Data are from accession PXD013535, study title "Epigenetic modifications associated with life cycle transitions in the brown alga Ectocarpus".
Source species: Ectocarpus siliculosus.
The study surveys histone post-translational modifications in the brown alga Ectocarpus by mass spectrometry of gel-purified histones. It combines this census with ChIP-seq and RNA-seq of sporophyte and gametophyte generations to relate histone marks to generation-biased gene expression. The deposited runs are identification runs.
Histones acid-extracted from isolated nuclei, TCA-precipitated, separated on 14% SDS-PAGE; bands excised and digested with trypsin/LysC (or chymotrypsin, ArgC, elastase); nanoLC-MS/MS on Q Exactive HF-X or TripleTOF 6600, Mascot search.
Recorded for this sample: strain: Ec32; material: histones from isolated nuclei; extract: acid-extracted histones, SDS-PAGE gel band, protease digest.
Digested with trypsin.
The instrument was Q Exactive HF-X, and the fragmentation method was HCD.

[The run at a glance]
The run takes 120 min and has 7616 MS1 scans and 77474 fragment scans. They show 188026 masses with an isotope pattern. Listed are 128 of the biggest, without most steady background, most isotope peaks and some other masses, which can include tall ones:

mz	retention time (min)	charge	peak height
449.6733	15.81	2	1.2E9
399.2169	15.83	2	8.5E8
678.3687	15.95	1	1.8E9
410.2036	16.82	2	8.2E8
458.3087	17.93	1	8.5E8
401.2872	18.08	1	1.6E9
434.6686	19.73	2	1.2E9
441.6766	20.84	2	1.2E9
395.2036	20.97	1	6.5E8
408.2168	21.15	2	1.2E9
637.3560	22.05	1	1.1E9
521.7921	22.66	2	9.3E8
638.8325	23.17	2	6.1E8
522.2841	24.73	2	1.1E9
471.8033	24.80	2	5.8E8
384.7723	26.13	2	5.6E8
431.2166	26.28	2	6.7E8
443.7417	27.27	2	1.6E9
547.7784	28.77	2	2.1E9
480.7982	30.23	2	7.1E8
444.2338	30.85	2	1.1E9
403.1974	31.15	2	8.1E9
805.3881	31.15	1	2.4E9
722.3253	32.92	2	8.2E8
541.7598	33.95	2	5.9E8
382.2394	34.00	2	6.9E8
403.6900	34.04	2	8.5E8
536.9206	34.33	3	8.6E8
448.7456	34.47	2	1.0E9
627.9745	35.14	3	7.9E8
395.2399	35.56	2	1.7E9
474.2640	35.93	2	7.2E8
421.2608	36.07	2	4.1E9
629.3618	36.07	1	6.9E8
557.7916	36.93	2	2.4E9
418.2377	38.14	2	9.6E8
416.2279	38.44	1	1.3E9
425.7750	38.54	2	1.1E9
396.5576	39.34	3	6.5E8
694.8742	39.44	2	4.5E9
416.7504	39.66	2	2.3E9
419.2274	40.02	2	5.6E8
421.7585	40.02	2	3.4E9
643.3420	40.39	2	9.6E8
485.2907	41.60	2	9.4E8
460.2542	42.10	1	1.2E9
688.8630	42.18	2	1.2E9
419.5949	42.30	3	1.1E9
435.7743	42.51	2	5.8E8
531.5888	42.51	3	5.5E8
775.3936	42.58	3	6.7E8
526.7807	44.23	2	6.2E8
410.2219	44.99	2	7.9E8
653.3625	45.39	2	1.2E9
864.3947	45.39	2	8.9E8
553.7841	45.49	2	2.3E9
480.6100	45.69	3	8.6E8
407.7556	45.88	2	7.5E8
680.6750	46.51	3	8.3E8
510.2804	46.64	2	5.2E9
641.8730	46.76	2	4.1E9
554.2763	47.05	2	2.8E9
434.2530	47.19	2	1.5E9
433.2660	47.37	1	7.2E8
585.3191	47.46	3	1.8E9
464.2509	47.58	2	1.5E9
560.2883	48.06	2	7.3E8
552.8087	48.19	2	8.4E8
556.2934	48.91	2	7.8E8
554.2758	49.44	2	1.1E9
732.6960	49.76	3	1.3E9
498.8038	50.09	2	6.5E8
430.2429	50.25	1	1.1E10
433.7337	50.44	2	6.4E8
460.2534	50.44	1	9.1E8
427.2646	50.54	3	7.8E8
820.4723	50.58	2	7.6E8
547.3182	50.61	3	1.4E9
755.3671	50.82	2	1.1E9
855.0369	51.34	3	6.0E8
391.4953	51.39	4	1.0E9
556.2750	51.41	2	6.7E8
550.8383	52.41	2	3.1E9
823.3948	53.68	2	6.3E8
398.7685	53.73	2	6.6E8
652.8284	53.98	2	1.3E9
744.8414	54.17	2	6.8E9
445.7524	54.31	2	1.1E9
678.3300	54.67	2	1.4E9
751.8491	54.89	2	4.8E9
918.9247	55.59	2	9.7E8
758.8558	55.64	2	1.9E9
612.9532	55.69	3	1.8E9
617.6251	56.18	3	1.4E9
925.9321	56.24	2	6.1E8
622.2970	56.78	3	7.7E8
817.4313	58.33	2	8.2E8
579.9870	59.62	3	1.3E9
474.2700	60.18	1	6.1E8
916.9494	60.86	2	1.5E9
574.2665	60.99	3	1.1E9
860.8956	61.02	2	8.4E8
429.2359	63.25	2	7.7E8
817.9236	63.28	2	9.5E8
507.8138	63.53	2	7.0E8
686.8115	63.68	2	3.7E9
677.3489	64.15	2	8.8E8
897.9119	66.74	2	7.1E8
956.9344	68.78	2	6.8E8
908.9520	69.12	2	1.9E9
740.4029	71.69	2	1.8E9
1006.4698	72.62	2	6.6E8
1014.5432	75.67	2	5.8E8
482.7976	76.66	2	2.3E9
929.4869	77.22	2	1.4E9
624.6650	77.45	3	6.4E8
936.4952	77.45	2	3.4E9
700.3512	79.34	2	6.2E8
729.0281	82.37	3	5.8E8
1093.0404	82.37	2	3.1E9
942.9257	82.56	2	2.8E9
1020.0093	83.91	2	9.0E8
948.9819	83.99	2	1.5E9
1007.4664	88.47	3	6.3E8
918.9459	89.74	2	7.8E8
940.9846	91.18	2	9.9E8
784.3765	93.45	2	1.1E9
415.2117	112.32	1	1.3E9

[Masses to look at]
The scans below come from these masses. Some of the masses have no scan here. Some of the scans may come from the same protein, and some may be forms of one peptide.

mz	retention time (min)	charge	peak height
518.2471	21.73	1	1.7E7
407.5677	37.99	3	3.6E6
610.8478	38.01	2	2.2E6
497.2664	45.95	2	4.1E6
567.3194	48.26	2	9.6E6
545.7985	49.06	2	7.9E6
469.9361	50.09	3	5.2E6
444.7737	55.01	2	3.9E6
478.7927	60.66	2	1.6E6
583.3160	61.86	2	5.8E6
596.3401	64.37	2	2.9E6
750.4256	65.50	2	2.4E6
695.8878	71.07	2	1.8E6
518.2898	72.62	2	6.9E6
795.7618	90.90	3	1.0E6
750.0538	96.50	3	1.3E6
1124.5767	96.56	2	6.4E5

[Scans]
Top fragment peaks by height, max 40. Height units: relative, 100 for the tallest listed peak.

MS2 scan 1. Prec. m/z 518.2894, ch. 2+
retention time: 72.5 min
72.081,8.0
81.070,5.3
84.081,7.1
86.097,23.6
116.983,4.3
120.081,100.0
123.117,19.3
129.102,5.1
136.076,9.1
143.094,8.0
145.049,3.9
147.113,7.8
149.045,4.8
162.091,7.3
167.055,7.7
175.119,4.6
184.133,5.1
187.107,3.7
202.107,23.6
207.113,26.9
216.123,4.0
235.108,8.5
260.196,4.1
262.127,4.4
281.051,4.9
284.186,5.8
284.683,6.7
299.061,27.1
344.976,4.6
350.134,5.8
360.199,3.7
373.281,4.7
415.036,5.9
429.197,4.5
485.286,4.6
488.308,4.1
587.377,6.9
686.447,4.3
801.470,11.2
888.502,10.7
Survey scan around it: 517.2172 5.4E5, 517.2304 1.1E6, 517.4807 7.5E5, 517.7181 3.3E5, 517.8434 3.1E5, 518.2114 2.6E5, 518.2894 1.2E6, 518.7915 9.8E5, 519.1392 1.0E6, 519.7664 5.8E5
Fragment annotation: {"y1+": 147.11, "y2+": 260.20, "y3+": 373.28, "y4+": 488.31, "y5+": 587.38, "y6+": 686.45, "y7+": 801.47, "y8+": 888.50, "b2+": 235.11, "b3+": 350.13, "y1-H2O+": 129.10, "a2+": 207.11, "int(DVVD)": 429.20, "imm(V)": 72.08, "imm(K-NH3)": 84.08, "imm(L/I)": 86.10, "imm(F)": 120.08}
Sequence: FSDVVDLLK (near certain, 99%)
From: PCI domain-containing protein (Esi_0244_0005, D7FT21)

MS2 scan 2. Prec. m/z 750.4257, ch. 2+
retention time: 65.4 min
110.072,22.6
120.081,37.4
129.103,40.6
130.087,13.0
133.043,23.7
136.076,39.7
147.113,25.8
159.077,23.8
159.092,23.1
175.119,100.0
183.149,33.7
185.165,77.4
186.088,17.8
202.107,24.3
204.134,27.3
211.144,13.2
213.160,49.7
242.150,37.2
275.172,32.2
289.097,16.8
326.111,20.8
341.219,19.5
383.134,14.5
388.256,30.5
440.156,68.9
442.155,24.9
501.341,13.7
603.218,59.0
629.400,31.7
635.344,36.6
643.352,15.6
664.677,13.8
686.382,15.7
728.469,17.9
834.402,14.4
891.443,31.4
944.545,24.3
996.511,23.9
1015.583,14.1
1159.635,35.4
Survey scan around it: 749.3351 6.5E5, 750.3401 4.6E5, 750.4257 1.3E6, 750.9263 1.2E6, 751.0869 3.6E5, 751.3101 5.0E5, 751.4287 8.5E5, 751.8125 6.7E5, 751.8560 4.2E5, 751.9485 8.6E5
Fragment annotation: {"y1+": 147.11, "y2+": 204.13, "y3+": 275.17, "y4+": 388.26, "y5+": 501.34, "y7+": 629.40, "y8+": 728.47, "y10+": 944.55, "y11+": 1015.58, "y13+": 1159.64, "b2+": 213.16, "b3+": 341.22, "y1-H2O+": 129.10, "y1-NH3+": 130.09, "y14-H2O++": 635.34, "a2+": 185.17, "int(GAI)": 242.15}
Sequence: VLQGSASEVGAILAGK (near certain, 99%)
From: PCI domain-containing protein (Esi_0244_0005, D7FT21)

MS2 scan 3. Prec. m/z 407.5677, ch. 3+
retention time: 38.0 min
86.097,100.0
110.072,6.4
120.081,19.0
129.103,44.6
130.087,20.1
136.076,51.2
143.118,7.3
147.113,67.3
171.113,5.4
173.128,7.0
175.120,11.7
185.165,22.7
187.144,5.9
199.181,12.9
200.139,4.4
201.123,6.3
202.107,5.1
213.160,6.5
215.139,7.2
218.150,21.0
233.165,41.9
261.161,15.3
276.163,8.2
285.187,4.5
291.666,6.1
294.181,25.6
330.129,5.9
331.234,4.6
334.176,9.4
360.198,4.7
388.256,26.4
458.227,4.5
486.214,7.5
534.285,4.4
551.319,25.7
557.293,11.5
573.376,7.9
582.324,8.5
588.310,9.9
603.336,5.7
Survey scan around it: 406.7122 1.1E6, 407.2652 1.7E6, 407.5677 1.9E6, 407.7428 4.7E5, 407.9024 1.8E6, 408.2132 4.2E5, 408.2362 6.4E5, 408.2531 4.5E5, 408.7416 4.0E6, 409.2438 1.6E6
Fragment annotation: {"y1+": 147.11, "y2+": 218.15, "y3+": 331.23, "y4+": 388.26, "y5+": 551.32, "y5++": 276.16, "b5+": 557.29, "y1-H2O+": 129.10, "y1-NH3+": 130.09, "y2-H2O+": 200.14, "y2-NH3+": 201.12, "int(GL-CO)": 143.12, "int(GL)": 171.11, "int(EEA)": 330.13, "int(IYG)": 334.18, "int(KEEA)": 458.23, "imm(L/I)": 86.10, "imm(Y)": 136.08}
Sequence: VKEEAIYGLAK (near certain, 99%)
From: PCI domain-containing protein (Esi_0244_0005, D7FT21)

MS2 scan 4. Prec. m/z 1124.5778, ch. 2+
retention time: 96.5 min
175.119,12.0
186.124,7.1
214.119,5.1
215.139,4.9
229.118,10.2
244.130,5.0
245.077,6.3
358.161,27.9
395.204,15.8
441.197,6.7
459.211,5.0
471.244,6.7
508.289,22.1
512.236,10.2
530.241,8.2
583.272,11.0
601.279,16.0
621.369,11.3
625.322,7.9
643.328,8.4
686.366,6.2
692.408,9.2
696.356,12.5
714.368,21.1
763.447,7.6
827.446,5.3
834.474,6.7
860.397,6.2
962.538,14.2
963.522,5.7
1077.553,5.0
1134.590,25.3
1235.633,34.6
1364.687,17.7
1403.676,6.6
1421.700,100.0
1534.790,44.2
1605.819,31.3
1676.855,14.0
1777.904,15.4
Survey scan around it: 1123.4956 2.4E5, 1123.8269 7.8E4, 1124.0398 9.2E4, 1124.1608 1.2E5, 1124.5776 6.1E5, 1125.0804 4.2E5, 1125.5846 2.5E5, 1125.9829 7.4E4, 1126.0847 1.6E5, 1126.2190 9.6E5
Fragment annotation: {"y1+": 175.12, "y3+": 395.20, "y4+": 508.29, "y5+": 621.37, "y6+": 692.41, "y7+": 763.45, "y8+": 834.47, "y9+": 962.54, "y10+": 1077.55, "y11+": 1134.59, "y12+": 1235.63, "y13+": 1364.69, "y14+": 1421.70, "y15+": 1534.79, "y16+": 1605.82, "y17+": 1676.86, "y18+": 1777.90, "b2+": 229.12, "b3+": 358.16, "b4+": 471.24, "b6+": 643.33, "b7+": 714.37, "b8+": 827.45, "y14-H2O+": 1403.68, "b6-H2O+": 625.32, "b7-H2O+": 696.36, "int(AAA)": 214.12, "int(IT)": 215.14, "int(TAA)": 244.13, "int(DE)": 245.08, "int(DEIT)": 459.21}
Sequence: LDEITAALGETGDQAAAILGYR (near certain, 99%)
From: PCI domain-containing protein (Esi_0244_0005, D7FT21)

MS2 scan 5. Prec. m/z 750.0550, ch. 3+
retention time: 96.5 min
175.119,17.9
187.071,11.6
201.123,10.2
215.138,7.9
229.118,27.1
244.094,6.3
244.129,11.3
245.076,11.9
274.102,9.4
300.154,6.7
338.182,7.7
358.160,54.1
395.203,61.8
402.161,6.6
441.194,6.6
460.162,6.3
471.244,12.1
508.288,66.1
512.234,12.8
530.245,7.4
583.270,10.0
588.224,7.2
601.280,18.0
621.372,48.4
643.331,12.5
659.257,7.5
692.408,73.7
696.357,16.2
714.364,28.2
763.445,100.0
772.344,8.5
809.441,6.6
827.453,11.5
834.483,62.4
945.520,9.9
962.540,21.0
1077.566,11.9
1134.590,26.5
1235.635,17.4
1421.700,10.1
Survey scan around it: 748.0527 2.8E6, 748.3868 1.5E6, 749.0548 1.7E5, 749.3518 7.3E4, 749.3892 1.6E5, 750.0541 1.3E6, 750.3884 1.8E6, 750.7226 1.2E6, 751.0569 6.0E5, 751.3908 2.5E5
Same neutral mass as scan 4, at another charge and at about the same time. The peaks in common include that scan's y6+, y7+, y8+, y9+, y10+, y11+, y12+ and y14+.
Fragment annotation: {"y1+": 175.12, "y2+": 338.18, "y3+": 395.20, "y4+": 508.29, "y5+": 621.37, "y6+": 692.41, "y7+": 763.45, "y8+": 834.48, "y9+": 962.54, "y10+": 1077.57, "y11+": 1134.59, "y12+": 1235.64, "y14+": 1421.70, "b2+": 229.12, "b3+": 358.16, "b4+": 471.24, "b6+": 643.33, "b7+": 714.36, "b8+": 827.45, "y9-NH3+": 945.52, "b7-H2O+": 696.36, "b8-H2O+": 809.44, "a2+": 201.12, "int(GE)": 187.07, "int(IT)": 215.14, "int(DQ)": 244.09, "int(TAA)": 244.13, "int(DE)": 245.08, "int(TGD)": 274.10, "int(LGE)": 300.15, "int(TGDQ)": 402.16}
Sequence: LDEITAALGETGDQAAAILGYR (near certain, 99%)
From: PCI domain-containing protein (Esi_0244_0005, D7FT21)

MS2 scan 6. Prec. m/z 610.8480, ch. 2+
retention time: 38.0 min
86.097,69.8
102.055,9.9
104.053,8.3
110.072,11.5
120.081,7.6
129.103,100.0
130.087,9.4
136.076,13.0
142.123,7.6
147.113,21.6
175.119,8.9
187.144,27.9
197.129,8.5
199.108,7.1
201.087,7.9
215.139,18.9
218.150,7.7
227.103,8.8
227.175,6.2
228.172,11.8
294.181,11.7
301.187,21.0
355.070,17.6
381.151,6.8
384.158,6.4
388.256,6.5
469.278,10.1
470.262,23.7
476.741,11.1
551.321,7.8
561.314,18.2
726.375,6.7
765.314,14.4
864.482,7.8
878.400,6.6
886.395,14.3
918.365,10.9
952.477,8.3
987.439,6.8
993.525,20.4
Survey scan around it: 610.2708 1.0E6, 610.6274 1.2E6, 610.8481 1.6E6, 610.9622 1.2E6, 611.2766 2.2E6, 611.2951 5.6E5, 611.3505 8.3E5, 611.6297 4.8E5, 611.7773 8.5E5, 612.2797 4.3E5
Same neutral mass as scan 3, in a different charge state and at about the same time. Recurring here: that scan's y1+, y2+, y4+ and y5+.
Fragment annotation: {"y1+": 147.11, "y2+": 218.15, "y4+": 388.26, "y5+": 551.32, "y8+": 864.48, "y9+": 993.53, "y10++": 561.31, "b2+": 228.17, "y1-H2O+": 129.10, "y1-NH3+": 130.09, "imm(L/I)": 86.10, "imm(E)": 102.06, "imm(Y)": 136.08}
Sequence: VKEEAIYGLAK (near certain, 99%)
From: PCI domain-containing protein (Esi_0244_0005, D7FT21)
Apparently also in the isolation window: HDQPSAELPEGEAPAPGK (3+), giving y3+ 301.19, b3+ 381.15, y5+ 469.28, y8+ 726.38, b7+ 765.31, b8+ 878.40, y10+ 952.48

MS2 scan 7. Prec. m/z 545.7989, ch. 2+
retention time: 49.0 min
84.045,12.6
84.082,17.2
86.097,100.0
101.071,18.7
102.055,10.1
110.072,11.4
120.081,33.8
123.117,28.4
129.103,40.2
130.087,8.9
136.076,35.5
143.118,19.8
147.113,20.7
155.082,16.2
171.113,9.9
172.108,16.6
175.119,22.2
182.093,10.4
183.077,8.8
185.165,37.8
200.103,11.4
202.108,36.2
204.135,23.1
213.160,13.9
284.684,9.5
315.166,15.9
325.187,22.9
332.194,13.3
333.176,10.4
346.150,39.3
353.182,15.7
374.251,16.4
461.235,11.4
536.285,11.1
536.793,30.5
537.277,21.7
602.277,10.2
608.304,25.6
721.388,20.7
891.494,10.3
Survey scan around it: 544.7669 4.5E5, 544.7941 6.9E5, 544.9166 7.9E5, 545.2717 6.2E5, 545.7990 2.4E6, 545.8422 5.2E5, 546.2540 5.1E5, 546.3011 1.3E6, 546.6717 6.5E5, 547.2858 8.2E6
Fragment annotation: {"y1+": 147.11, "y2+": 204.14, "y3+": 332.19, "y4+": 461.24, "y5+": 608.30, "y6+": 721.39, "y8+": 891.49, "b2+": 200.10, "y1-H2O+": 129.10, "y1-NH3+": 130.09, "y3-NH3+": 315.17, "b2-H2O+": 182.09, "b2-NH3+": 183.08, "b4-NH3+": 353.18, "a1+": 101.07, "a2+": 172.11, "parent-H2O++": 536.79, "int(GL-CO)": 143.12, "int(GL)": 171.11, "imm(E-H2O)": 84.05, "imm(K-NH3)": 84.08, "imm(L/I)": 86.10, "imm(E)": 102.06, "imm(F)": 120.08}
Sequence: QAGLLFEQGK (near certain, 99%)
From: PCI domain-containing protein (Esi_0244_0005, D7FT21)

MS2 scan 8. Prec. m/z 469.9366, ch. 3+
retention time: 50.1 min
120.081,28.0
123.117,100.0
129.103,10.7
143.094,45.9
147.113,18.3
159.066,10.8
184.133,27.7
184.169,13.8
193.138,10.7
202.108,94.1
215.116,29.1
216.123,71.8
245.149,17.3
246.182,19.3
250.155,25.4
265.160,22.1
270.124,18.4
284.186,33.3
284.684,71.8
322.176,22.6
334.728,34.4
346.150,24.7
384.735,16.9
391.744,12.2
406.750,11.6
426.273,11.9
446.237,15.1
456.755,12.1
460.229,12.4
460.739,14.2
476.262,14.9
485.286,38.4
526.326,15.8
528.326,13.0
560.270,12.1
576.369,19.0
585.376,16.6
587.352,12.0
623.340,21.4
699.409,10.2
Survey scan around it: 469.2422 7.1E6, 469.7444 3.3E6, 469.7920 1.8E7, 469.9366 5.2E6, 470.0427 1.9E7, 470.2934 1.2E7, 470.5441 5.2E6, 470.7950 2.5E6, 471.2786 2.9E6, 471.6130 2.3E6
Fragment annotation: {"y5+": 587.35}
Sequence: QLLVETHLVEAR (toss-up, 60%)
From: PCI domain-containing protein (Esi_0244_0005, D7FT21), if the peptide is right

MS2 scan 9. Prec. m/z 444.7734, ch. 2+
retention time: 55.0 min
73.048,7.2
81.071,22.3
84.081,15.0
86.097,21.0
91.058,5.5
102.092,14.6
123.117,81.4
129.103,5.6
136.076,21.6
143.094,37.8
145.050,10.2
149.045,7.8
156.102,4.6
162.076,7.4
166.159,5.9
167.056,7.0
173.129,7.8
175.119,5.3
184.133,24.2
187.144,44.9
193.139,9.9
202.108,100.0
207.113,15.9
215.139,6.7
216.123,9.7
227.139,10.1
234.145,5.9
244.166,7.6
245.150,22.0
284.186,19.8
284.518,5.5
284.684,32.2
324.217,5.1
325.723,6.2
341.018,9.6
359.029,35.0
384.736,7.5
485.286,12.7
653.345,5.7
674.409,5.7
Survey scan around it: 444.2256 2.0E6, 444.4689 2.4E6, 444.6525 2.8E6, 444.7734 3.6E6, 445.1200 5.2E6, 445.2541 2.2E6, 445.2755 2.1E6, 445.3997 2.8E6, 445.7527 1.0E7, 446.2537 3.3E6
Fragment annotation: {"y2+": 234.15, "y6+": 674.41, "b2+": 215.14, "y1-H2O+": 129.10, "a2+": 187.14, "imm(K-NH3)": 84.08, "imm(L/I)": 86.10}
Sequence: TIIDIVSK (very likely, 85%)
From: PCI domain-containing protein (Esi_0244_0005, D7FT21)

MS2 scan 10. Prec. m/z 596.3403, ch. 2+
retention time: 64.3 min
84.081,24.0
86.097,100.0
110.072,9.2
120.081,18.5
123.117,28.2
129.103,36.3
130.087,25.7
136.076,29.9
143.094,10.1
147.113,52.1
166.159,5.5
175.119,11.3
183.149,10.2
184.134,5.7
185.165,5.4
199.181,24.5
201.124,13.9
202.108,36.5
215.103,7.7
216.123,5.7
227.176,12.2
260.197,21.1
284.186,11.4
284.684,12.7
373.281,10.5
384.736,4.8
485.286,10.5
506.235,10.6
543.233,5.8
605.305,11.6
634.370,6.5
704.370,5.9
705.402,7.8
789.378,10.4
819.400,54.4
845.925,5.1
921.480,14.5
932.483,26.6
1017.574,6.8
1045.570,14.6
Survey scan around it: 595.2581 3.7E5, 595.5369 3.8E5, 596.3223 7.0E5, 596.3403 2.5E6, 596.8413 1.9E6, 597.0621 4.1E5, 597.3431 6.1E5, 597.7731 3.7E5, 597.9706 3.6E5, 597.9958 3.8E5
Against scan 1, the neutral mass is about 156.10 Da heavier. Recurring here: scan 1's y1+, y2+ and y3+. Moved by the same mass: that scan's b3+ to 506.24 (b4+ here).
Fragment annotation: {"y1+": 147.11, "y2+": 260.20, "y3+": 373.28, "b4+": 506.24, "b5+": 605.31, "b6+": 704.37, "b7+": 819.40, "b8+": 932.48, "b9+": 1045.57, "y1-H2O+": 129.10, "y1-NH3+": 130.09, "a9+": 1017.57, "int(LL-CO)": 199.18, "int(DV)": 215.10, "int(LL)": 227.18, "imm(K-NH3)": 84.08, "imm(L/I)": 86.10, "imm(F)": 120.08}
Sequence: RFSDVVDLLK (near certain, 99%)
From: PCI domain-containing protein (Esi_0244_0005, D7FT21)

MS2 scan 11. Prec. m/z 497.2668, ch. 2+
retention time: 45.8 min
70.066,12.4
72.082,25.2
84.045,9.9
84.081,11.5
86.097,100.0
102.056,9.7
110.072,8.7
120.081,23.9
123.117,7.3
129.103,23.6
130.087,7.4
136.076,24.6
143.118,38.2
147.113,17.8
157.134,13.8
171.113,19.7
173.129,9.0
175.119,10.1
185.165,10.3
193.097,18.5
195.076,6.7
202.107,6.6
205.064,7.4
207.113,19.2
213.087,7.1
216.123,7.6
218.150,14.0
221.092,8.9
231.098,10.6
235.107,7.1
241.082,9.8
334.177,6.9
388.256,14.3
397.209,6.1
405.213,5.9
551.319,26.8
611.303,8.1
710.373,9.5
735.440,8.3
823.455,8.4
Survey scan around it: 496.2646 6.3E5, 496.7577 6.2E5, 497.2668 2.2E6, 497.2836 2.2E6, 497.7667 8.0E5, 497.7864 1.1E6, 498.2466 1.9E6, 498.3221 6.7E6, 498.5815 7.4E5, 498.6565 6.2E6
Against scan 3, the neutral mass is about 227.16 Da lighter. Recurring here: scan 3's y1+, y2+, y4+ and y5+.
Fragment annotation: {"y1+": 147.11, "y2+": 218.15, "y4+": 388.26, "y5+": 551.32, "y7+": 735.44, "y1-H2O+": 129.10, "y1-NH3+": 130.09, "b2-H2O+": 241.08, "a1+": 102.06, "a2+": 231.10, "int(GL-CO)": 143.12, "int(GL)": 171.11, "int(YG-CO)": 193.10, "int(YG)": 221.09, "int(IYG)": 334.18, "int(AIYG)": 405.21, "imm(E-H2O)": 84.05, "imm(K-NH3)": 84.08, "imm(L/I)": 86.10, "imm(Y)": 136.08}
Sequence: EEAIYGLAK (near certain, 99%)
From: PCI domain-containing protein (Esi_0244_0005, D7FT21)

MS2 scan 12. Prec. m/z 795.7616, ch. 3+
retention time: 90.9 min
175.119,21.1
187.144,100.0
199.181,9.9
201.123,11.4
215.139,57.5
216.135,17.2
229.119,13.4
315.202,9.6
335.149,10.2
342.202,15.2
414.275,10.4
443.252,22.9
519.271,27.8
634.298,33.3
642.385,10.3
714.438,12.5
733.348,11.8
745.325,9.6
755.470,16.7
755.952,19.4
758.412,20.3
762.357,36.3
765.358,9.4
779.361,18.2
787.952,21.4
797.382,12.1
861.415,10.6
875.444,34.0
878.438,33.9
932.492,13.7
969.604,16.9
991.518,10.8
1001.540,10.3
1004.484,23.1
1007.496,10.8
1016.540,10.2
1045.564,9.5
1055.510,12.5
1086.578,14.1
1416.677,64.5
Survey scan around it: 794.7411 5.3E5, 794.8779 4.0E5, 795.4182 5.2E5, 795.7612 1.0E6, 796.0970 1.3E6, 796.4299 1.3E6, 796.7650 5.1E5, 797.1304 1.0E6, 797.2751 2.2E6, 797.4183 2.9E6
Fragment annotation: {"y1+": 175.12, "y2+": 335.15, "y4+": 519.27, "y5+": 634.30, "y6+": 762.36, "y7+": 875.44, "y8+": 1004.48, "y12+": 1416.68, "b2+": 215.14, "b4+": 443.25, "b9+": 969.60, "y6-NH3+": 745.33, "a2+": 187.14, "int(SL)": 201.12, "int(SK)": 216.14, "int(ID)": 229.12, "int(VSK)": 315.20, "int(IID)": 342.20}
Sequence: TIIDIVSKVPDSLELQDALC[Carbamidomethyl]R (near certain, 99%)
From: PCI domain-containing protein (Esi_0244_0005, D7FT21)

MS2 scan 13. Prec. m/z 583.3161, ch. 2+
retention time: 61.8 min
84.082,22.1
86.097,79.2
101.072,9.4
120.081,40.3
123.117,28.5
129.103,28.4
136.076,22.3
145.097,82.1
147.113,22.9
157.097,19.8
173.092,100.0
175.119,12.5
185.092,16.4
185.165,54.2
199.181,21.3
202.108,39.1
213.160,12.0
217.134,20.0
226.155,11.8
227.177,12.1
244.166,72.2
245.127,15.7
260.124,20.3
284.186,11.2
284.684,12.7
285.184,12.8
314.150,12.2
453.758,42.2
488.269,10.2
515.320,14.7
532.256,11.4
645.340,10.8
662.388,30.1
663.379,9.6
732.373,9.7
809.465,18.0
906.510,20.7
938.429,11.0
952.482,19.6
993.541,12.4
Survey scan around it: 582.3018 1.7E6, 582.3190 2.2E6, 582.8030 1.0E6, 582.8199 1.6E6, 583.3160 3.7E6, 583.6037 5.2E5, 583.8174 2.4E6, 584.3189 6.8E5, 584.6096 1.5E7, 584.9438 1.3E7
Fragment annotation: {"y1+": 147.11, "y2+": 244.17, "y5+": 515.32, "y6+": 662.39, "y8+": 906.51, "y8++": 453.76, "y9+": 993.54, "b2+": 173.09, "b3+": 260.12, "y1-H2O+": 129.10, "y2-H2O+": 226.16, "y9-H2O++": 488.27, "a2+": 145.10, "int(SP-CO)": 157.10, "int(SP)": 185.09, "int(PF-CO)": 217.13, "int(PF)": 245.13, "imm(K-NH3)": 84.08, "imm(L/I)": 86.10, "imm(F)": 120.08}
Sequence: TASPFFGTIPK (near certain, 99%)
From: PCI domain-containing protein (Esi_0244_0005, D7FT21)

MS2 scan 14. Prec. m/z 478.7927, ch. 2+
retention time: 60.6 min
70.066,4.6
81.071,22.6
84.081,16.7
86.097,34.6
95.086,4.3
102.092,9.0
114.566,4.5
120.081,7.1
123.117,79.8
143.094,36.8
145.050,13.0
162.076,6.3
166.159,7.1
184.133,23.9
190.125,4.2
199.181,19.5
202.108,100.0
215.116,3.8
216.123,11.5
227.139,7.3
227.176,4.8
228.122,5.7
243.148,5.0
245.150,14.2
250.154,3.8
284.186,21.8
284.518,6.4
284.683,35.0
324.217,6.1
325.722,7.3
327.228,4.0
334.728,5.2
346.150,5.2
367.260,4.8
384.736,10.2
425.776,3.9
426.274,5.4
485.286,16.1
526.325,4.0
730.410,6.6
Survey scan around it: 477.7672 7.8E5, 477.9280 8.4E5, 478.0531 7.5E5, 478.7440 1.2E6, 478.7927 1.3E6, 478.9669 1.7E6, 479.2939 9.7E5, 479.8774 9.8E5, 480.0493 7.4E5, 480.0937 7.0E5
Fragment annotation: {"y7+": 730.41, "b2+": 227.18, "a2+": 199.18, "imm(K-NH3)": 84.08, "imm(L/I)": 86.10}
Sequence: LLGILDQGK (toss-up, 60%)
From: PCI domain-containing protein (Esi_0244_0005, D7FT21), if the peptide is right

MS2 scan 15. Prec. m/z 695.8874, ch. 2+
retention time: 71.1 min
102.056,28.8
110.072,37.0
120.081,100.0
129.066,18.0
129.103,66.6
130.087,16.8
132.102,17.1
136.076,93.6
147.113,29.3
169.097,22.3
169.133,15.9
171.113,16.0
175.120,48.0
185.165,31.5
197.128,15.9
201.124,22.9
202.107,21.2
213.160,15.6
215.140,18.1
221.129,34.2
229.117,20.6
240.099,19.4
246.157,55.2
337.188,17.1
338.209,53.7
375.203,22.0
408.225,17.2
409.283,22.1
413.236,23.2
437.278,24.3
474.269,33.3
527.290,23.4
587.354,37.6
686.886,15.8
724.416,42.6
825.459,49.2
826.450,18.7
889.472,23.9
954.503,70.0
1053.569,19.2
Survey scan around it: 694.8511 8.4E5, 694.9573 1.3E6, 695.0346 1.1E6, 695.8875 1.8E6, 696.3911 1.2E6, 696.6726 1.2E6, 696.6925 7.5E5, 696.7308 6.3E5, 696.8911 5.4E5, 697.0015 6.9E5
Fragment annotation: {"y1+": 175.12, "y2+": 246.16, "y3+": 375.20, "y4+": 474.27, "y5+": 587.35, "y6+": 724.42, "y7+": 825.46, "y7++": 413.24, "y8+": 954.50, "y9+": 1053.57, "y9++": 527.29, "b3+": 338.21, "b4+": 437.28, "a2+": 197.13, "a4+": 409.28, "parent-H2O++": 686.89, "int(LV-CO)": 185.17, "int(VE-CO)": 201.12, "int(LV)": 213.16, "int(VE)": 229.12, "imm(E)": 102.06, "imm(H)": 110.07}
Sequence: [Gln->pyro-Glu]-QLLVETHLVEAR (near certain, 99%)
From: PCI domain-containing protein (Esi_0244_0005, D7FT21)

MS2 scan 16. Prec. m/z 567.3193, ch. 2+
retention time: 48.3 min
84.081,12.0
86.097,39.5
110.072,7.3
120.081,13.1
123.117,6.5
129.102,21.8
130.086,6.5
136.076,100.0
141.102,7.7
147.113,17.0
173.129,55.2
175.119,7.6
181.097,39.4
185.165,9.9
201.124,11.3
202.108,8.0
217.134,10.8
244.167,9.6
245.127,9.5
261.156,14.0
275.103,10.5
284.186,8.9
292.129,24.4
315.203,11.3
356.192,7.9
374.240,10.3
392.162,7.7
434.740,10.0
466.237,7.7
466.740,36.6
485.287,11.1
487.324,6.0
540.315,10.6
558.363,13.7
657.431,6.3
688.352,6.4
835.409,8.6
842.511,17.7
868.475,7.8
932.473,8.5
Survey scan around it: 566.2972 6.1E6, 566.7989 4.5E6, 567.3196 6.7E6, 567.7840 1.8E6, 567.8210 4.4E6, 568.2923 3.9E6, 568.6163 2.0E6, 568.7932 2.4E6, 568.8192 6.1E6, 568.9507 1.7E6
Fragment annotation: {"y1+": 147.11, "y2+": 261.16, "y3+": 374.24, "y4+": 487.32, "y5+": 558.36, "y6+": 657.43, "y8+": 842.51, "b2+": 292.13, "y1-H2O+": 129.10, "y1-NH3+": 130.09, "b2-NH3+": 275.10, "int(NAVA)": 356.19, "imm(K-NH3)": 84.08, "imm(L/I)": 86.10, "imm(Y)": 136.08}
Sequence: YQNAVALLNK (near certain, 99%)
From: PCI domain-containing protein (Esi_0244_0005, D7FT21)

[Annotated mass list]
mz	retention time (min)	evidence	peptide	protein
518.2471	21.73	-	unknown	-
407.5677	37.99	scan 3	VKEEAIYGLAK	PCI domain-containing protein (D7FT21)
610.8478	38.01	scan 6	VKEEAIYGLAK	PCI domain-containing protein (D7FT21)
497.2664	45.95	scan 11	EEAIYGLAK	PCI domain-containing protein (D7FT21)
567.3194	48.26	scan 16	YQNAVALLNK	PCI domain-containing protein (D7FT21)
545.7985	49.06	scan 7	QAGLLFEQGK	PCI domain-containing protein (D7FT21)
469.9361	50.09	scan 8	QLLVETHLVEAR (uncertain)	PCI domain-containing protein (D7FT21), if the peptide is right
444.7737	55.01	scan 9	TIIDIVSK	PCI domain-containing protein (D7FT21)
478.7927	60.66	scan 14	LLGILDQGK (uncertain)	PCI domain-containing protein (D7FT21), if the peptide is right
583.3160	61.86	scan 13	TASPFFGTIPK	PCI domain-containing protein (D7FT21)
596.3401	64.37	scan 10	RFSDVVDLLK	PCI domain-containing protein (D7FT21)
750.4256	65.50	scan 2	VLQGSASEVGAILAGK	PCI domain-containing protein (D7FT21)
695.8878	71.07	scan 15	[Gln->pyro-Glu]-QLLVETHLVEAR	PCI domain-containing protein (D7FT21)
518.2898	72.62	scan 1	FSDVVDLLK	PCI domain-containing protein (D7FT21)
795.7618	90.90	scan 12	TIIDIVSKVPDSLELQDALC[Carbamidomethyl]R	PCI domain-containing protein (D7FT21)
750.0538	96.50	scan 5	LDEITAALGETGDQAAAILGYR	PCI domain-containing protein (D7FT21)
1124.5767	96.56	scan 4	LDEITAALGETGDQAAAILGYR	PCI domain-containing protein (D7FT21)

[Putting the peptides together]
- Scans 1, 2, 3, 4, 5, 6, 7, 9, 10, 11, 12, 13, 15 and 16: 12 peptides of PCI domain-containing protein (Esi_0244_0005, D7FT21). These scans cover residues 29-50, 70-80, 87-107, 116-136, 158-177, 189-200 and 283-298 of its 450 residues. Scans 8 and 14 may belong here too.